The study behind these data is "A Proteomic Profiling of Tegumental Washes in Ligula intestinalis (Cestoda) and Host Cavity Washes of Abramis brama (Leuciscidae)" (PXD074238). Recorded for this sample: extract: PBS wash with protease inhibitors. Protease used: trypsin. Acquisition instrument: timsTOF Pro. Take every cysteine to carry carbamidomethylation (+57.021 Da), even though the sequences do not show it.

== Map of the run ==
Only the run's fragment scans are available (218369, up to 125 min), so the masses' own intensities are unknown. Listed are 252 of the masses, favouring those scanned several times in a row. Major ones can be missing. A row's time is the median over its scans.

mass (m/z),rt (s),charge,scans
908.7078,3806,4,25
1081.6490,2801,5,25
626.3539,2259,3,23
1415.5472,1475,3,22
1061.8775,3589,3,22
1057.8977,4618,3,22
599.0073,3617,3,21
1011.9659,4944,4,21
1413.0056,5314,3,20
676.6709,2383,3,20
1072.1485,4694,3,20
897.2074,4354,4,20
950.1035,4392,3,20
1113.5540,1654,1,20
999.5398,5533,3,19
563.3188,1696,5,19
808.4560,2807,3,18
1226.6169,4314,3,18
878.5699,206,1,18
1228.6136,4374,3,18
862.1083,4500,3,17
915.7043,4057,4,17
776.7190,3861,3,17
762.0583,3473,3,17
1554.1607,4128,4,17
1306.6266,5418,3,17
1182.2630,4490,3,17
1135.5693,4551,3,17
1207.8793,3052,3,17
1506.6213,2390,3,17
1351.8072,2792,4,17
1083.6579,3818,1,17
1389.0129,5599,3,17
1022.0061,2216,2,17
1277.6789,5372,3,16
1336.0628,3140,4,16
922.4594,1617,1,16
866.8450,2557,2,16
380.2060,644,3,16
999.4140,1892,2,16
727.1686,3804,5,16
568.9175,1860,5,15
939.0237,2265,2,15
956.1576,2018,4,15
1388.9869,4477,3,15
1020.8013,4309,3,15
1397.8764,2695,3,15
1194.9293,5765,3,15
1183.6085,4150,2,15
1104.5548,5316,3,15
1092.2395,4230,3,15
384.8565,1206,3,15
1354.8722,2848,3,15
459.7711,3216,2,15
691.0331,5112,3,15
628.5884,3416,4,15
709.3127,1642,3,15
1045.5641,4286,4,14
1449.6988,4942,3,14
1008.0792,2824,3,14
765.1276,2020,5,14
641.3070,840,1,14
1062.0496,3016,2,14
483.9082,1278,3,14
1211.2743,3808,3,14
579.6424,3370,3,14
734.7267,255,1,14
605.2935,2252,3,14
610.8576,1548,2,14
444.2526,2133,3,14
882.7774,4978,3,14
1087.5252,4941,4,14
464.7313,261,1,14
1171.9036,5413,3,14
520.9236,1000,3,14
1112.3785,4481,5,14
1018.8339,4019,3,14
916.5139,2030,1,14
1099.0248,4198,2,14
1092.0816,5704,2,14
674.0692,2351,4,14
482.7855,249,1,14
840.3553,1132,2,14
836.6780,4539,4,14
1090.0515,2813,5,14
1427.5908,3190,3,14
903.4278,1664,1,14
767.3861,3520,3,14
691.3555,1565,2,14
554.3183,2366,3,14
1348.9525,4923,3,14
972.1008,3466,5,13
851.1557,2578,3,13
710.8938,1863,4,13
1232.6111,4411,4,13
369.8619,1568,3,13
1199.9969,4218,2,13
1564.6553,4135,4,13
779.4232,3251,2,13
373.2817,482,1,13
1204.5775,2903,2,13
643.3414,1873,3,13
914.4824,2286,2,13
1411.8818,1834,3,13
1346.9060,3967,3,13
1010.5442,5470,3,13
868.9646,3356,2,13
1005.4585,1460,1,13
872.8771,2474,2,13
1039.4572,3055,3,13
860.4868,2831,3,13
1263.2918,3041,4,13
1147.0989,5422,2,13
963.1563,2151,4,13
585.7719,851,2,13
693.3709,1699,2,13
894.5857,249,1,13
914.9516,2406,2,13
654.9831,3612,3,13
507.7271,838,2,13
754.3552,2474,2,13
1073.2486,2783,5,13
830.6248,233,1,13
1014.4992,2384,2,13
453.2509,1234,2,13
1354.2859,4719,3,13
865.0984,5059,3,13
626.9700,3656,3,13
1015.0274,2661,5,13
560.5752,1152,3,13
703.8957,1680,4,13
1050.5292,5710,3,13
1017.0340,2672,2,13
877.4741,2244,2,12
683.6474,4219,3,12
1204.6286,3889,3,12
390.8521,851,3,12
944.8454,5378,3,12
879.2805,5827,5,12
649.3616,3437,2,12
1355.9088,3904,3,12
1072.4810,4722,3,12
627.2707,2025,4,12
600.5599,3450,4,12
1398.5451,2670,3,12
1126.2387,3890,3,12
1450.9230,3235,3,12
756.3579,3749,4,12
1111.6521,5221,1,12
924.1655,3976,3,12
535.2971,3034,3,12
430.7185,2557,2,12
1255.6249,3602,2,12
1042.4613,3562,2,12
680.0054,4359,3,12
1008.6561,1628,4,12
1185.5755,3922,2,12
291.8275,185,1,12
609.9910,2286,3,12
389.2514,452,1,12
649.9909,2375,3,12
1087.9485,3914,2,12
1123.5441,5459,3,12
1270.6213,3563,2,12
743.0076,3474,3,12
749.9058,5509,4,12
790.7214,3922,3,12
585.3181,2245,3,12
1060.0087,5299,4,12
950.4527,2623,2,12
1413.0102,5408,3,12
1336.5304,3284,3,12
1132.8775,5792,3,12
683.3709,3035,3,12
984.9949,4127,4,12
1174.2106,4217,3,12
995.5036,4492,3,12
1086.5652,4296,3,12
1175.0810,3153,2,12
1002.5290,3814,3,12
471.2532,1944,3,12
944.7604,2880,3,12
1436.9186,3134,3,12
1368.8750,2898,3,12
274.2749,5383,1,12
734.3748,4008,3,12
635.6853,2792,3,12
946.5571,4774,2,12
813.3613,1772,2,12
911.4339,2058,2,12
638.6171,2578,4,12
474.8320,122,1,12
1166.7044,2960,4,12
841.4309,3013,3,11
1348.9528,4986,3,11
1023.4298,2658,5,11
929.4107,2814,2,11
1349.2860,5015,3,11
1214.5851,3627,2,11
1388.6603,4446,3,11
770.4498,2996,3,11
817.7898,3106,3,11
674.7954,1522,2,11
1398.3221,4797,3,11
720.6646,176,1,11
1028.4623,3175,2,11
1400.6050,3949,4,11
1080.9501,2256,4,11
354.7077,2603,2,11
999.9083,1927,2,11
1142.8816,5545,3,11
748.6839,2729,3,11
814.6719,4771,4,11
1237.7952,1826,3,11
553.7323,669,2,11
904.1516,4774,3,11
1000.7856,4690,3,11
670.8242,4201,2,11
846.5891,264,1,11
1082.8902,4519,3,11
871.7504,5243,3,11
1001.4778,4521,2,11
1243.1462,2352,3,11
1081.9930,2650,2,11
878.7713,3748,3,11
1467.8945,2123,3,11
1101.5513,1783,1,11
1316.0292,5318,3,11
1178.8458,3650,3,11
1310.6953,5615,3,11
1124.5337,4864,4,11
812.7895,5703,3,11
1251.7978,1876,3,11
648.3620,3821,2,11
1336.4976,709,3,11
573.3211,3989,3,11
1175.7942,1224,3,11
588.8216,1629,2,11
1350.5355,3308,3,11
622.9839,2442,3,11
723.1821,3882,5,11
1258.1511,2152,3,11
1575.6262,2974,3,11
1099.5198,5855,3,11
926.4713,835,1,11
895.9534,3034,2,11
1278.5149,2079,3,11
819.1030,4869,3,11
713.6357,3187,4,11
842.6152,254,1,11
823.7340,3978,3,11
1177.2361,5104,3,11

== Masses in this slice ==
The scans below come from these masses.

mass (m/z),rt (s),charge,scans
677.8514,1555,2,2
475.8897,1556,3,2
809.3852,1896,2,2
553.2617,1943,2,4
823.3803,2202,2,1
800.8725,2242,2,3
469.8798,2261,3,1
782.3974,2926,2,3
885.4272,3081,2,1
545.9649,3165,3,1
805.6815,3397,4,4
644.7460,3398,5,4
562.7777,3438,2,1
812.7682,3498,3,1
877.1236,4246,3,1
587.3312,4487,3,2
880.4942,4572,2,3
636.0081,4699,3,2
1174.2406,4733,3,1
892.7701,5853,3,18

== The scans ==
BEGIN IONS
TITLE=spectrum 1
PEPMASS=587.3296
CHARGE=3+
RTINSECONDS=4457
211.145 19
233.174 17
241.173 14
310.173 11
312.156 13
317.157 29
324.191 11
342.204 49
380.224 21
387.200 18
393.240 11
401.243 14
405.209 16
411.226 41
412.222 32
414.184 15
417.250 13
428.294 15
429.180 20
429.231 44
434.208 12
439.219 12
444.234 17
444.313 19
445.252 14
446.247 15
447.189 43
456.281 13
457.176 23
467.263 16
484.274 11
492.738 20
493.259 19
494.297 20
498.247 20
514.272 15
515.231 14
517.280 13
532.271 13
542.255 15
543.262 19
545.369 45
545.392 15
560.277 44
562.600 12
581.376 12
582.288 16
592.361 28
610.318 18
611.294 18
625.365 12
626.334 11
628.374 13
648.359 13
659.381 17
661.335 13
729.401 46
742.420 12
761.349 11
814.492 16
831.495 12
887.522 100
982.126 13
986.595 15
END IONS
Ion assignments: 444.31 [y4], 545.37 [y5], 887.52 [y9], 986.60 [y10], 342.20 [b3], 429.23 [b4], 560.28 [b5], 592.36 [y12-NH3++], 324.19 [b3-H2O], 411.23 [b4-H2O], 401.24 [a4], 445.25 [internal-LSML], 447.19 [internal-DLSM]
Possible peptides:
1. IDLSMLTVGDGLTLAIK [0.90]

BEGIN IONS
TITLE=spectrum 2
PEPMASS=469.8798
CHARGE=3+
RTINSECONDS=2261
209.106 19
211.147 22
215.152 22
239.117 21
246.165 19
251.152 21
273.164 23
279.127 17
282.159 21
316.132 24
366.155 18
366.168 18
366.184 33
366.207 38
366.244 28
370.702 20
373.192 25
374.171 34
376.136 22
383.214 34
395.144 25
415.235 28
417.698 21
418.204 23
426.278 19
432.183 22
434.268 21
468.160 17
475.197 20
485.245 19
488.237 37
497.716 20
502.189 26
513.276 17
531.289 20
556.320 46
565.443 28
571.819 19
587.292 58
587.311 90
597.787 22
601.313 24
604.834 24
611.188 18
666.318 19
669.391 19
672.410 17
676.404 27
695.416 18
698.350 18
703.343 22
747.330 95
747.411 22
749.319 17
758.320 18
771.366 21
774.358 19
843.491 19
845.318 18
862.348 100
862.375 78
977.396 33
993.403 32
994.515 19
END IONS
Ion assignments: 383.21 [y3], 587.31 [y5], 747.33 [y6], 374.17 [y6++], 862.38 [y7], 993.40 [y8], 415.24 [b4], 366.18 [y3-NH3], 502.19 [internal-CGFH]
Possible peptides:
1. PAVFMDCGFHAR [0.70]
2. something else [0.30]

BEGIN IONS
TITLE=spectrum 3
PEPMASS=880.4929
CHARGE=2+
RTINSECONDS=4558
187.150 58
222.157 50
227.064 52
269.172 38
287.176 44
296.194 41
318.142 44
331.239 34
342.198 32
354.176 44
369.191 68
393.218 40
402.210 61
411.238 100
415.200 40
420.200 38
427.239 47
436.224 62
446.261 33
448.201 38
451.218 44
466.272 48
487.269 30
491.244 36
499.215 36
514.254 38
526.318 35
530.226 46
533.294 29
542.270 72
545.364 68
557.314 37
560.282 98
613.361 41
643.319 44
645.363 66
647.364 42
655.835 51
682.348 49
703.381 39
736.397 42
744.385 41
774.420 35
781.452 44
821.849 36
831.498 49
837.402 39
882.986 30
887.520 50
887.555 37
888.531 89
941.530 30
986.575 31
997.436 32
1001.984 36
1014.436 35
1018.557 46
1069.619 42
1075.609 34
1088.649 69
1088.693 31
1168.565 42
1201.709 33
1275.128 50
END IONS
Same neutral mass as scan 1, at another charge, but 2 min later. Recurring here: that scan's b3, b5, y5, y9 and y10.
Ion assignments: 331.24 [y3], 545.36 [y5], 887.52 [y9], 986.58 [y10], 342.20 [b3], 560.28 [b5], 774.42 [b7], 1069.62 [y11-H2O], 542.27 [b5-H2O]
Possible peptides:
1. IDLSMLTVGDGLTLAIK [0.90]

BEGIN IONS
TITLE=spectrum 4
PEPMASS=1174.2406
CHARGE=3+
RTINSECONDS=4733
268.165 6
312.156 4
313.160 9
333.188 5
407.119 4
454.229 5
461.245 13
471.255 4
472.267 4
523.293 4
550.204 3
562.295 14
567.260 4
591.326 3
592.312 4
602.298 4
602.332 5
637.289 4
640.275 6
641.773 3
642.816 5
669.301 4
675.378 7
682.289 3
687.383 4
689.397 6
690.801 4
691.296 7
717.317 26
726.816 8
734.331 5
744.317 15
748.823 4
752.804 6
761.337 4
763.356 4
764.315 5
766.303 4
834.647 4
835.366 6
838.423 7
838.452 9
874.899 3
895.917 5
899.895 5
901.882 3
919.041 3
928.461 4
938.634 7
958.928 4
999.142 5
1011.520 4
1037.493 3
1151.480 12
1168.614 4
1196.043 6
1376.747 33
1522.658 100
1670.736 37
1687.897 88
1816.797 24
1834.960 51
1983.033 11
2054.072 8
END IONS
Ion assignments: nothing assigned
Possible peptides: unidentified

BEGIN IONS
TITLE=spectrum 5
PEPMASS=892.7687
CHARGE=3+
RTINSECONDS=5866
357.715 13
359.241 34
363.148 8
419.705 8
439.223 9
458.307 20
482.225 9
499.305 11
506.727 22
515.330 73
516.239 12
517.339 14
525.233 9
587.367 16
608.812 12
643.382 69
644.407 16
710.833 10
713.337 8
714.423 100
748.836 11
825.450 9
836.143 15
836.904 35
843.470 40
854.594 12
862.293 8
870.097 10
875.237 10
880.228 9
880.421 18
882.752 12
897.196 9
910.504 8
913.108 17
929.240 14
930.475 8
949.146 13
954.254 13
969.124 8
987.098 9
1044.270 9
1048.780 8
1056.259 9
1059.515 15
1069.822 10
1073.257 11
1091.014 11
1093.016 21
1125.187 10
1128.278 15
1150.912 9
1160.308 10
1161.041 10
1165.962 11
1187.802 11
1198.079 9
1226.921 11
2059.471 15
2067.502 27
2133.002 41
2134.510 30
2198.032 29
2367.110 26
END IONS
Ion assignments: nothing assigned
Possible peptides: no peptide assigned

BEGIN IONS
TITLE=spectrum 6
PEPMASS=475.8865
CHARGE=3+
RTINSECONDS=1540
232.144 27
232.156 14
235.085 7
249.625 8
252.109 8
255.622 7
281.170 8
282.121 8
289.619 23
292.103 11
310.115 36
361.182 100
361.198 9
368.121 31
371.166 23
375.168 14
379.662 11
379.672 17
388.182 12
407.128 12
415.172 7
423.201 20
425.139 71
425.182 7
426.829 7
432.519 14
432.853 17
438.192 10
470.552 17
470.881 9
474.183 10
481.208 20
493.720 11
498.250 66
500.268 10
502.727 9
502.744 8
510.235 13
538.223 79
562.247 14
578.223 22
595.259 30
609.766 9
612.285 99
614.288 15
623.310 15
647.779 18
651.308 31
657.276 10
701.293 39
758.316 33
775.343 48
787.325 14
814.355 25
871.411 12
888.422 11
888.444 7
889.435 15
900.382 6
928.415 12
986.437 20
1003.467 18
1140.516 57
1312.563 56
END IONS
Ion assignments: 232.14 [y2], 361.18 [y3], 498.25 [y4], 249.63 [y4++], 612.29 [y5], 775.34 [y6], 388.18 [y6++], 888.42 [y7], 1003.47 [y8], 1140.52 [y9], 1312.56 [y11], 438.19 [y11+++], 423.20 [b4], 538.22 [b5], 651.31 [b6], 928.42 [b8], 481.21 [y4-NH3], 595.26 [y5-NH3], 758.32 [y6-NH3], 379.66 [y6-NH3++], 871.41 [y7-NH3], 986.44 [y8-NH3], 493.72 [y8-NH3++], 562.25 [y9-NH3++], 647.78 [y11-H2O++], 623.31 [a6], 252.11 [internal-NH], 310.12 [internal-GDH], 368.12 [internal-DHD], 415.17 [internal-YNH], 425.14 [internal-GDHD]
Possible peptides:
1. LGDHDIYNHEGR [0.99]

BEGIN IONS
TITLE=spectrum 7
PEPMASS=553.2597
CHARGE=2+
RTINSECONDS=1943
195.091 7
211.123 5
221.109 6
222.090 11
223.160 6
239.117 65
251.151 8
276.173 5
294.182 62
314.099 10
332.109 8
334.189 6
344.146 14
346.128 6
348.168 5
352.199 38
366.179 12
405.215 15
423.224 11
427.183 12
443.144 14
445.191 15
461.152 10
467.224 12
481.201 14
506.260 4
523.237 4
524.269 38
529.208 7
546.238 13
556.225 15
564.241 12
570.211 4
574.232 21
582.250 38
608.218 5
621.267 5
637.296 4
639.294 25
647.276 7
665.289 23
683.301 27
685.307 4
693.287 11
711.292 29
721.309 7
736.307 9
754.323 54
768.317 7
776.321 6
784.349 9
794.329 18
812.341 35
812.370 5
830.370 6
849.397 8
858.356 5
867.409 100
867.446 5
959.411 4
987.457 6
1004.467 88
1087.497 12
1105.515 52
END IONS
Ion assignments: 294.18 [y2], 423.22 [y3], 524.27 [y4], 639.29 [y5], 754.32 [y6], 867.41 [y7], 1004.47 [y8], 239.12 [b2], 352.20 [b3], 467.22 [b4], 582.25 [b5], 683.30 [b6], 812.34 [b7], 959.41 [b8], 405.22 [y3-H2O], 506.26 [y4-H2O], 736.31 [y6-H2O], 849.40 [y7-H2O], 334.19 [b3-H2O], 564.24 [b5-H2O], 665.29 [b6-H2O], 794.33 [b7-H2O], 211.12 [a2], 784.35 [a7], 1105.52 [p], 251.15 [internal-HL], 314.10 [internal-DDT-H2O], 332.11 [internal-DDT], 344.15 [internal-LDD], 366.18 [internal-HLD], 445.19 [internal-LDDT], 461.15 [internal-DDTE], 481.20 [internal-HLDD]
Possible peptides:
1. THLDDTEFK [0.99]

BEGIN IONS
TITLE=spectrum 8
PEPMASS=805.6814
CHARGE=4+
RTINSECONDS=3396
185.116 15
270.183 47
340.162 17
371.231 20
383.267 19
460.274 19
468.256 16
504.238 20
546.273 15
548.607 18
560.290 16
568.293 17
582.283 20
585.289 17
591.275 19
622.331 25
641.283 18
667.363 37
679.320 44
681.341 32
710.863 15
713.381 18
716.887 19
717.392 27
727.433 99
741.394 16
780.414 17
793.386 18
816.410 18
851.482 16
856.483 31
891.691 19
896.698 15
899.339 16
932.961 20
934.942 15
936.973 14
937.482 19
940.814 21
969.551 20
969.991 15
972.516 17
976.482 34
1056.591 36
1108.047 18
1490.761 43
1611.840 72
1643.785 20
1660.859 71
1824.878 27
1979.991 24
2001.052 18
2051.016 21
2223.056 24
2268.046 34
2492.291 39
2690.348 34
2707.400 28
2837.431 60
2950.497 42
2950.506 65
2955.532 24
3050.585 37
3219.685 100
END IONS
Ion assignments: nothing assigned
Possible peptides: unknown

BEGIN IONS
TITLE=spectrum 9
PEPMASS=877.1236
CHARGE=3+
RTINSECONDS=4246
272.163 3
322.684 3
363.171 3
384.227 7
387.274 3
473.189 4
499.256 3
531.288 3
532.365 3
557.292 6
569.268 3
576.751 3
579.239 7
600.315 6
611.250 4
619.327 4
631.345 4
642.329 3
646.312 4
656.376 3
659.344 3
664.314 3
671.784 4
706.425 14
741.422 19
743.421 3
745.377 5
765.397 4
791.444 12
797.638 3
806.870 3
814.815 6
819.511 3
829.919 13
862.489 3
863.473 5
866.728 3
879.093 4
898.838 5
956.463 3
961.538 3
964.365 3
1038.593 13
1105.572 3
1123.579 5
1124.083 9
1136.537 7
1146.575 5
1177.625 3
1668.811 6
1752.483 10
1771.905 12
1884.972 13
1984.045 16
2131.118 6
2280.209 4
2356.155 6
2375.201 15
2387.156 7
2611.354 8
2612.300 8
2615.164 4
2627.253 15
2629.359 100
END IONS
Ion assignments: 531.29 [y4], 322.68 [y5++], 791.44 [y6], 862.49 [y7], 961.54 [y8], 1177.63 [y10], 765.40 [y13++], 829.92 [y14++], 1771.91 [y15], 1884.97 [y16], 1984.05 [y17], 2131.12 [y18], 1123.58 [y19++], 384.23 [b4], 499.26 [b5], 646.31 [b6], 745.38 [b7], 1668.81 [b15], 2356.16 [y20-H2O], 1105.57 [b20-H2O++], 2629.36 [p], 1124.08 [y19++ iso1]
Possible peptides:
1. VGVQDFVLLENHTSEVAFIENLR [0.99]

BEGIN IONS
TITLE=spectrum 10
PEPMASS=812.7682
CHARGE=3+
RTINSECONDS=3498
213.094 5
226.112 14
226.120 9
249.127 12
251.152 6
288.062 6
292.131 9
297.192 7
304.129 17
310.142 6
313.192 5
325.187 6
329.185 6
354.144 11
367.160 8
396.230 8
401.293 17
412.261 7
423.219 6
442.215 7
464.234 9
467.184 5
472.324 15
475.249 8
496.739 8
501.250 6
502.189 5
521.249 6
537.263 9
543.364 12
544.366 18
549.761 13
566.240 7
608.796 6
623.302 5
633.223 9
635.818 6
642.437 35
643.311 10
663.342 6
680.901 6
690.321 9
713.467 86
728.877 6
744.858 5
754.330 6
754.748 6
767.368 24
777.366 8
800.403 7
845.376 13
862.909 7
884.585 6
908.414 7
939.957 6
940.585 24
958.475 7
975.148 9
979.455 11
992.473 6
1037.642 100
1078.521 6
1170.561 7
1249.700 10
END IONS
Ion assignments: 401.29 [y3], 472.32 [y4], 543.36 [y5], 642.44 [y6], 713.47 [y7], 940.59 [y10], 1037.64 [y11], 845.38 [b8], 958.48 [b9], 777.37 [b15++], 304.13 [b3-H2O], 690.32 [b7-H2O], 521.25 [b10-H2O++], 1170.56 [b11-NH3], 226.12 [internal-QP], 251.15 [internal-HL], 310.14 [internal-PDP], 325.19 [internal-PGAV], 354.14 [internal-SEH], 367.16 [internal-PDPG]
Possible peptides:
1. ASYVASEHLTQPDPGAVAVAAILR [0.90]

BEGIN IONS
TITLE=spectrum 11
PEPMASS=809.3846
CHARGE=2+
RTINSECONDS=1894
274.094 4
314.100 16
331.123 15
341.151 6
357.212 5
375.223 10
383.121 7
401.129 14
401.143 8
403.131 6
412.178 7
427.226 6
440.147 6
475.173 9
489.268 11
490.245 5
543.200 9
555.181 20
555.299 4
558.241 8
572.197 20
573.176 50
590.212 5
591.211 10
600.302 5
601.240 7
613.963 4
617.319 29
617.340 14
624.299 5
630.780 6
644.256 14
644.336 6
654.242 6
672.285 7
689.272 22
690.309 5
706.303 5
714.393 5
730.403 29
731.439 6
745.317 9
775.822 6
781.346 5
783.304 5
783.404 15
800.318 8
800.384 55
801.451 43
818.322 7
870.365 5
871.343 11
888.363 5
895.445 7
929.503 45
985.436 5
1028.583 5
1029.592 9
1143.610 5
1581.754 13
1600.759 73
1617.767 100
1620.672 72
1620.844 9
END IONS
Ion assignments: 375.22 [y3], 489.27 [y4], 617.32 [y5], 730.40 [y6], 801.45 [y7], 929.50 [y8], 1028.58 [y9], 1143.61 [y10], 644.34 [y12++], 331.12 [b3], 475.17 [b5], 590.21 [b6], 689.27 [b7], 888.36 [b9], 357.21 [y3-H2O], 600.30 [y5-NH3], 314.10 [b3-NH3], 401.13 [b4-NH3], 572.20 [b6-H2O], 573.18 [b6-NH3], 800.32 [b8-NH3], 870.37 [b9-H2O], 871.34 [b9-NH3], 800.38 [p-H2O++], 1617.77 [p], 427.23 [internal-ALQN]
Possible peptides:
1. QSDSGDVQALQNEVK [0.99]

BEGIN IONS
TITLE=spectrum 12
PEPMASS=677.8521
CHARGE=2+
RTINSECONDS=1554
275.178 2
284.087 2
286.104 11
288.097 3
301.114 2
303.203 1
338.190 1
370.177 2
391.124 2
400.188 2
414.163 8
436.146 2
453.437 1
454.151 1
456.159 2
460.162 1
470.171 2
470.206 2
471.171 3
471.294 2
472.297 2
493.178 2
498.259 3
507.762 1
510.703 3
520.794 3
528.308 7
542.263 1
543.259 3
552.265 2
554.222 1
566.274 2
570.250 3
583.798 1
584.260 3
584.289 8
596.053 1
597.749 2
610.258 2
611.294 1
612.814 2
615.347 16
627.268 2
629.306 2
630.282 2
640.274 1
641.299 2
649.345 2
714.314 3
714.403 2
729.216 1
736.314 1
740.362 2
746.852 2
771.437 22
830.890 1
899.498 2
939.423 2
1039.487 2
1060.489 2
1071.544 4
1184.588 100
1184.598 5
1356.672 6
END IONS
Ion assignments: 303.20 [y3], 471.29 [y5], 528.31 [y6], 615.35 [y7], 714.40 [y8], 771.44 [y9], 899.50 [y10], 507.76 [y11++], 1071.54 [y12], 1184.59 [y13], 649.35 [y14++], 584.26 [b6], 641.30 [b7], 740.36 [b8], 583.80 [y13-H2O++], 584.29 [y13-NH3++], 286.10 [internal-P(ox)GD], 301.11 [internal-GDQ], 414.16 [internal-P(ox)GDQ], 570.25 [internal-P(ox)GDQGV]
Possible peptides:
1. GIP(ox)GDQGVSGPAGVK [0.90]

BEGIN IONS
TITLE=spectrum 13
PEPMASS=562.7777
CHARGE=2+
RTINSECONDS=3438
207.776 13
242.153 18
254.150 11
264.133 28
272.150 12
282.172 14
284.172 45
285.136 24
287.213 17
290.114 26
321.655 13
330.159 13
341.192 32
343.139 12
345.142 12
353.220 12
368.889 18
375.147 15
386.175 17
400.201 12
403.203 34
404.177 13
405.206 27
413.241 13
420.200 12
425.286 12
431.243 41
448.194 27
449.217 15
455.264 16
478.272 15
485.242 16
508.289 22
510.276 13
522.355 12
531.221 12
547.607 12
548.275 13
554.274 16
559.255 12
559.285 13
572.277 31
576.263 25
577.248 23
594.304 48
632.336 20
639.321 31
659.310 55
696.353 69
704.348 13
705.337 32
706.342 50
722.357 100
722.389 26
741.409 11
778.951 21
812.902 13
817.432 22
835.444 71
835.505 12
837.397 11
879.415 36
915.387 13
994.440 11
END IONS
Ion assignments: 284.17 [y2], 431.24 [y3], 594.30 [y4], 722.36 [y5], 835.44 [y6], 290.11 [b2], 403.20 [b3], 705.34 [y5-NH3], 386.18 [b3-NH3], 554.27 [p-NH3++]
Possible peptides:
1. (fo)-NFLQYFHK [0.45]
2. (fo)-NFIQYFHK [0.45]
3. something else [0.10]
These differ only by I and L, which have the same mass.

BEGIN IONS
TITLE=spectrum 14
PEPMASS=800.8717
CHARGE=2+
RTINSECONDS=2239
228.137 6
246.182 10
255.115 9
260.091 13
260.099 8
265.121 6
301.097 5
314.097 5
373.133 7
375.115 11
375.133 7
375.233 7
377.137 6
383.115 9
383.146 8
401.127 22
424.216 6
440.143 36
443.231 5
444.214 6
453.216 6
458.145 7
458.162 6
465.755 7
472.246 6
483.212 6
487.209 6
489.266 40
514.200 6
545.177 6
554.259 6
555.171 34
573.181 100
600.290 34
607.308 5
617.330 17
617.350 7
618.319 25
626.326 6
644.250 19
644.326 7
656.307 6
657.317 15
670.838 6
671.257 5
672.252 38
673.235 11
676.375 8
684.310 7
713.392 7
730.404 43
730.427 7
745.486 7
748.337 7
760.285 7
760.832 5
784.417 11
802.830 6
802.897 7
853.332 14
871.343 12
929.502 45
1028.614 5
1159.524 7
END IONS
Against scan 11, the neutral mass is about 17.03 Da lighter. Shared peaks include scan 11's y4, y5, y6, y8 and y12++. Moved by the same mass: that scan's b3 to 314.10, b5 to 458.15, b6 to 573.18, b7 to 672.25, b9 to 871.34.
Ion assignments: 246.18 [y2], 489.27 [y4], 617.33 [y5], 730.40 [y6], 929.50 [y8], 644.33 [y12++], 314.10 [b3], 401.13 [b4], 458.15 [b5], 573.18 [b6], 672.25 [b7], 871.34 [b9], 472.25 [y4-NH3], 600.29 [y5-NH3], 713.39 [y6-NH3], 784.42 [y7-NH3], 383.12 [b4-H2O], 440.14 [b5-H2O], 555.17 [b6-H2O], 853.33 [b9-H2O], 373.13 [a4], 644.25 [a7], 375.12 [internal-DSGD]
Possible peptides:
1. (pyro)-QSDSGDVQALQNEVK [0.99]

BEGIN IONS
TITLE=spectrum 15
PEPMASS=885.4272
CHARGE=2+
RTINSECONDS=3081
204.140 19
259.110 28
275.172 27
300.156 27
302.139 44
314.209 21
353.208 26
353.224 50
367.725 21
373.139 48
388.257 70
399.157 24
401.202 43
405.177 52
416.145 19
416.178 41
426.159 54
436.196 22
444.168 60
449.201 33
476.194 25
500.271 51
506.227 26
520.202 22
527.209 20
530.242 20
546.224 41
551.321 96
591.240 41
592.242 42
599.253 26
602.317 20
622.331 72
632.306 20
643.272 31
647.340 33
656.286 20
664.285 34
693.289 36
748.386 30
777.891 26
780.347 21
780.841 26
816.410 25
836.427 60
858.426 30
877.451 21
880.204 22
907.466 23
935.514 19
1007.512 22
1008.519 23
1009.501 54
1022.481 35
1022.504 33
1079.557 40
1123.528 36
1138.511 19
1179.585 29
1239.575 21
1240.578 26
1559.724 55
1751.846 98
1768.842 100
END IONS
Ion assignments: 622.33 [y6], 836.43 [y8], 907.47 [y9], 1022.48 [y10], 1123.53 [y11], 500.27 [b5], 647.34 [b6], 748.39 [b7]
Possible peptides:
1. VVTAEFTDADVSGFVGR [0.90]

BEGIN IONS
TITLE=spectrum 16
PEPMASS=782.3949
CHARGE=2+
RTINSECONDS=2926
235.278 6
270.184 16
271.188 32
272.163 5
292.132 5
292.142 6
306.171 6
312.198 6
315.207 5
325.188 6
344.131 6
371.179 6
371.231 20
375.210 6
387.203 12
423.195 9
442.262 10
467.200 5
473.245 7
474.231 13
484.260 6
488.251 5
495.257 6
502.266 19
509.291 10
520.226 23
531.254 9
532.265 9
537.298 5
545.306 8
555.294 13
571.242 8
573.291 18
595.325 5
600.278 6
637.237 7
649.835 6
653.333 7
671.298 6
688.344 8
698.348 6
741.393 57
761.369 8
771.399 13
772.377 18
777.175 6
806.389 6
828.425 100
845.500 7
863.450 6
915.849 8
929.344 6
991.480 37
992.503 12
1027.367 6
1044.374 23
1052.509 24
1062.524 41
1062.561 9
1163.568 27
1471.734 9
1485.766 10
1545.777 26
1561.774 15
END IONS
Ion assignments: 387.20 [y3], 474.23 [y4], 531.25 [y5], 741.39 [y7], 828.43 [y8], 991.48 [y9], 1062.52 [y10], 1163.57 [y11], 270.18 [b3], 502.27 [b5], 573.29 [y11-H2O++], 688.34 [y13-H2O++], 484.26 [b5-H2O], 555.29 [b6-H2O], 467.20 [internal-MTAY]
Possible peptides:
1. GLVMTAYSPLGSPDR [0.99]

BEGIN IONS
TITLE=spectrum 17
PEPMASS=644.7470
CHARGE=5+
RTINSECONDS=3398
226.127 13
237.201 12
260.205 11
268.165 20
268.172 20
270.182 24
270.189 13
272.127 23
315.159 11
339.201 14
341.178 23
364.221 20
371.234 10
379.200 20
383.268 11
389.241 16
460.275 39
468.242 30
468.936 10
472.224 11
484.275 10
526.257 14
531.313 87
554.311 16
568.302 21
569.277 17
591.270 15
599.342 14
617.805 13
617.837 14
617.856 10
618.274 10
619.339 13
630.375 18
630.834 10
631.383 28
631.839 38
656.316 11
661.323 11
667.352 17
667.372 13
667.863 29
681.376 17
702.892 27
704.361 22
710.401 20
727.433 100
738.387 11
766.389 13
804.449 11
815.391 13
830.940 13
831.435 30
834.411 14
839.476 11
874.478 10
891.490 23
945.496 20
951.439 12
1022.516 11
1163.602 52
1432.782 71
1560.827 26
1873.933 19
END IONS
Ion assignments: nothing assigned
Possible peptides: unknown

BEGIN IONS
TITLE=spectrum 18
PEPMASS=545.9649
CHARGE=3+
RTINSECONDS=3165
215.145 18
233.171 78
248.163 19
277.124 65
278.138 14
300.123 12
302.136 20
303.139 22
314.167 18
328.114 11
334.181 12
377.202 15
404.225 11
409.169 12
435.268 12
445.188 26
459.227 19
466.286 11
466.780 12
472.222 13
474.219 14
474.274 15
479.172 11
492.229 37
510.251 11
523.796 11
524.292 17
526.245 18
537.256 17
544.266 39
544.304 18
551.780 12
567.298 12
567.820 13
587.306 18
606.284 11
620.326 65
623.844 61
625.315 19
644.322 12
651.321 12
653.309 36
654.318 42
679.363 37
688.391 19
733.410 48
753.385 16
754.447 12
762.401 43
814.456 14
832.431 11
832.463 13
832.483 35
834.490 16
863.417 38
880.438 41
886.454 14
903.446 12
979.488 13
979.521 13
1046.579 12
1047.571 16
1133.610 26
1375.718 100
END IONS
Ion assignments: 248.16 [y2], 377.20 [y3], 492.23 [y4], 620.33 [y5], 733.41 [y6], 832.48 [y7], 466.29 [y8++], 1046.58 [y9], 523.80 [y9++], 1133.61 [y10], 567.30 [y10++], 623.84 [y11++], 1375.72 [y12], 474.22 [y4-H2O], 814.46 [y7-H2O], 679.36 [y12-H2O++], 753.39 [y13-NH3++], 302.14 [internal-SDV]
Possible peptides:
1. LFEISDVVLKDETK [0.99]

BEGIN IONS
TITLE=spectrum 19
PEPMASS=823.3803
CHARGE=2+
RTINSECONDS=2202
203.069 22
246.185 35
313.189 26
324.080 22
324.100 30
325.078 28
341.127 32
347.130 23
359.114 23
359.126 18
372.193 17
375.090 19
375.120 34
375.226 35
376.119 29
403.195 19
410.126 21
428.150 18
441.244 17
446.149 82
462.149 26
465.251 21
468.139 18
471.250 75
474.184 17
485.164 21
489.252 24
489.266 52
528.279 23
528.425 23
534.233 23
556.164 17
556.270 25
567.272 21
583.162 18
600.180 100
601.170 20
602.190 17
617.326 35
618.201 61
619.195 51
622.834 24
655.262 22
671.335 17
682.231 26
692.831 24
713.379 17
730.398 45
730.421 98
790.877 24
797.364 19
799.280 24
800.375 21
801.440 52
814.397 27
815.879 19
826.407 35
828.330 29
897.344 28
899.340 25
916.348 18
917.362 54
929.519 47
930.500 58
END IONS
Against scan 11, the neutral mass is about 27.99 Da heavier. The peaks in common include scan 11's y3, y4, y5, y6, y7 and y8. Shifted by that mass: scan 11's b3 to 359.11, b6 to 618.20, b9 to 916.35.
Ion assignments: 246.19 [y2], 375.23 [y3], 489.27 [y4], 617.33 [y5], 730.40 [y6], 801.44 [y7], 929.52 [y8], 465.25 [y8++], 359.11 [b3], 446.15 [b4], 618.20 [b6], 916.35 [b9], 471.25 [y4-H2O], 713.38 [y6-NH3], 692.83 [y13-H2O++], 428.15 [b4-H2O], 485.16 [b5-H2O], 600.18 [b6-H2O], 601.17 [b6-NH3], 899.34 [b9-NH3], 814.40 [p-H2O++], 441.24 [internal-QALQ]
Possible peptides:
1. (fo)-QSDSGDVQALQNEVK [0.90]

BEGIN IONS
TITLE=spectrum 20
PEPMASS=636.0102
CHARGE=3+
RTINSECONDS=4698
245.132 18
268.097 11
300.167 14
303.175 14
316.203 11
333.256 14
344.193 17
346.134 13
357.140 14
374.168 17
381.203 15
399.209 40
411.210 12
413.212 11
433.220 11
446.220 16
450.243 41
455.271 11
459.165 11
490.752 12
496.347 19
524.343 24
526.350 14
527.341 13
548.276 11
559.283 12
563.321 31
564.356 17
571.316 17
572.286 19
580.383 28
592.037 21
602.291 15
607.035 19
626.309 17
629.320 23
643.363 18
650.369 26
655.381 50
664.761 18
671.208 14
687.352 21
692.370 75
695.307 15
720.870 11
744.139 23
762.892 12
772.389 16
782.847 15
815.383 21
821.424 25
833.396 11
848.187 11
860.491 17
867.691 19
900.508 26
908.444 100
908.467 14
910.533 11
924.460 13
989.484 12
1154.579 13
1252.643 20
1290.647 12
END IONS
Ion assignments: 303.18 [y2], 450.24 [y3], 563.32 [y4], 692.37 [y5], 411.21 [y6++], 908.44 [y7], 1154.58 [y9], 524.34 [b5], 655.38 [b6], 433.22 [y3-NH3], 496.35 [a5], 344.19 [internal-PFV]
Possible peptides:
1. LLSPIMPFVSEELFQR [0.99]

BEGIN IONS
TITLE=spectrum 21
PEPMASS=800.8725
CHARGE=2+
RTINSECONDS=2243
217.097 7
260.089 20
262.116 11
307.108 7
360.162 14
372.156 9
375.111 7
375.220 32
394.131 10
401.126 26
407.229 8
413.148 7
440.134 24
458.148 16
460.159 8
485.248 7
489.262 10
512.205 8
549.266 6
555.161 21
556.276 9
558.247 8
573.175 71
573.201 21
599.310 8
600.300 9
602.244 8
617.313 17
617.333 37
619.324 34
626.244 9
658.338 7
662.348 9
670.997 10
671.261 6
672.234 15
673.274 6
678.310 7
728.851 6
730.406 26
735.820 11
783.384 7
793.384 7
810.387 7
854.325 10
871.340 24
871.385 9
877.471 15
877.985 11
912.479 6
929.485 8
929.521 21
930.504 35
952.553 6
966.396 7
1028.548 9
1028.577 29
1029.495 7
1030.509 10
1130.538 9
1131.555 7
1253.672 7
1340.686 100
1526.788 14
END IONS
Same precursor as scan 14 and at about the same time. Shared peaks include that scan's b4, b5, b6, b9, y4, y5, y6 and y8.
Ion assignments: 375.22 [y3], 489.26 [y4], 617.33 [y5], 730.41 [y6], 929.52 [y8], 1028.58 [y9], 401.13 [b4], 458.15 [b5], 573.18 [b6], 672.23 [b7], 871.34 [b9], 599.31 [y5-H2O], 600.30 [y5-NH3], 912.48 [y8-NH3], 440.13 [b5-H2O], 555.16 [b6-H2O], 854.33 [b9-NH3], 966.40 [b10-H2O], 260.09 [internal-DSG], 375.11 [internal-DSGD]
Possible peptides:
1. (pyro)-QSDSGDVQALQNEVK [0.99]

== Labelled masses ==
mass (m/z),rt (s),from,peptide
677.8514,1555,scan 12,GIP(ox)GDQGVSGPAGVK
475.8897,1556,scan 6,LGDHDIYNHEGR
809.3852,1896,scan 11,QSDSGDVQALQNEVK
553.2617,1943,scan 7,THLDDTEFK
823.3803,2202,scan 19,(fo)-QSDSGDVQALQNEVK
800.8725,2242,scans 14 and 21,(pyro)-QSDSGDVQALQNEVK
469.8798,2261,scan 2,PAVFMDCGFHAR (uncertain)
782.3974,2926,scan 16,GLVMTAYSPLGSPDR
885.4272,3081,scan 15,VVTAEFTDADVSGFVGR
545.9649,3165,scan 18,LFEISDVVLKDETK
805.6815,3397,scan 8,not assigned
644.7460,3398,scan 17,not assigned
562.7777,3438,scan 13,(fo)-NFLQYFHK (I or L uncertain)
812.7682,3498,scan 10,ASYVASEHLTQPDPGAVAVAAILR
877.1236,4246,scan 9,VGVQDFVLLENHTSEVAFIENLR
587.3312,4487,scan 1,IDLSMLTVGDGLTLAIK
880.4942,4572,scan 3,IDLSMLTVGDGLTLAIK
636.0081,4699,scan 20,LLSPIMPFVSEELFQR
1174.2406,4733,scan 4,not assigned
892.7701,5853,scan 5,not assigned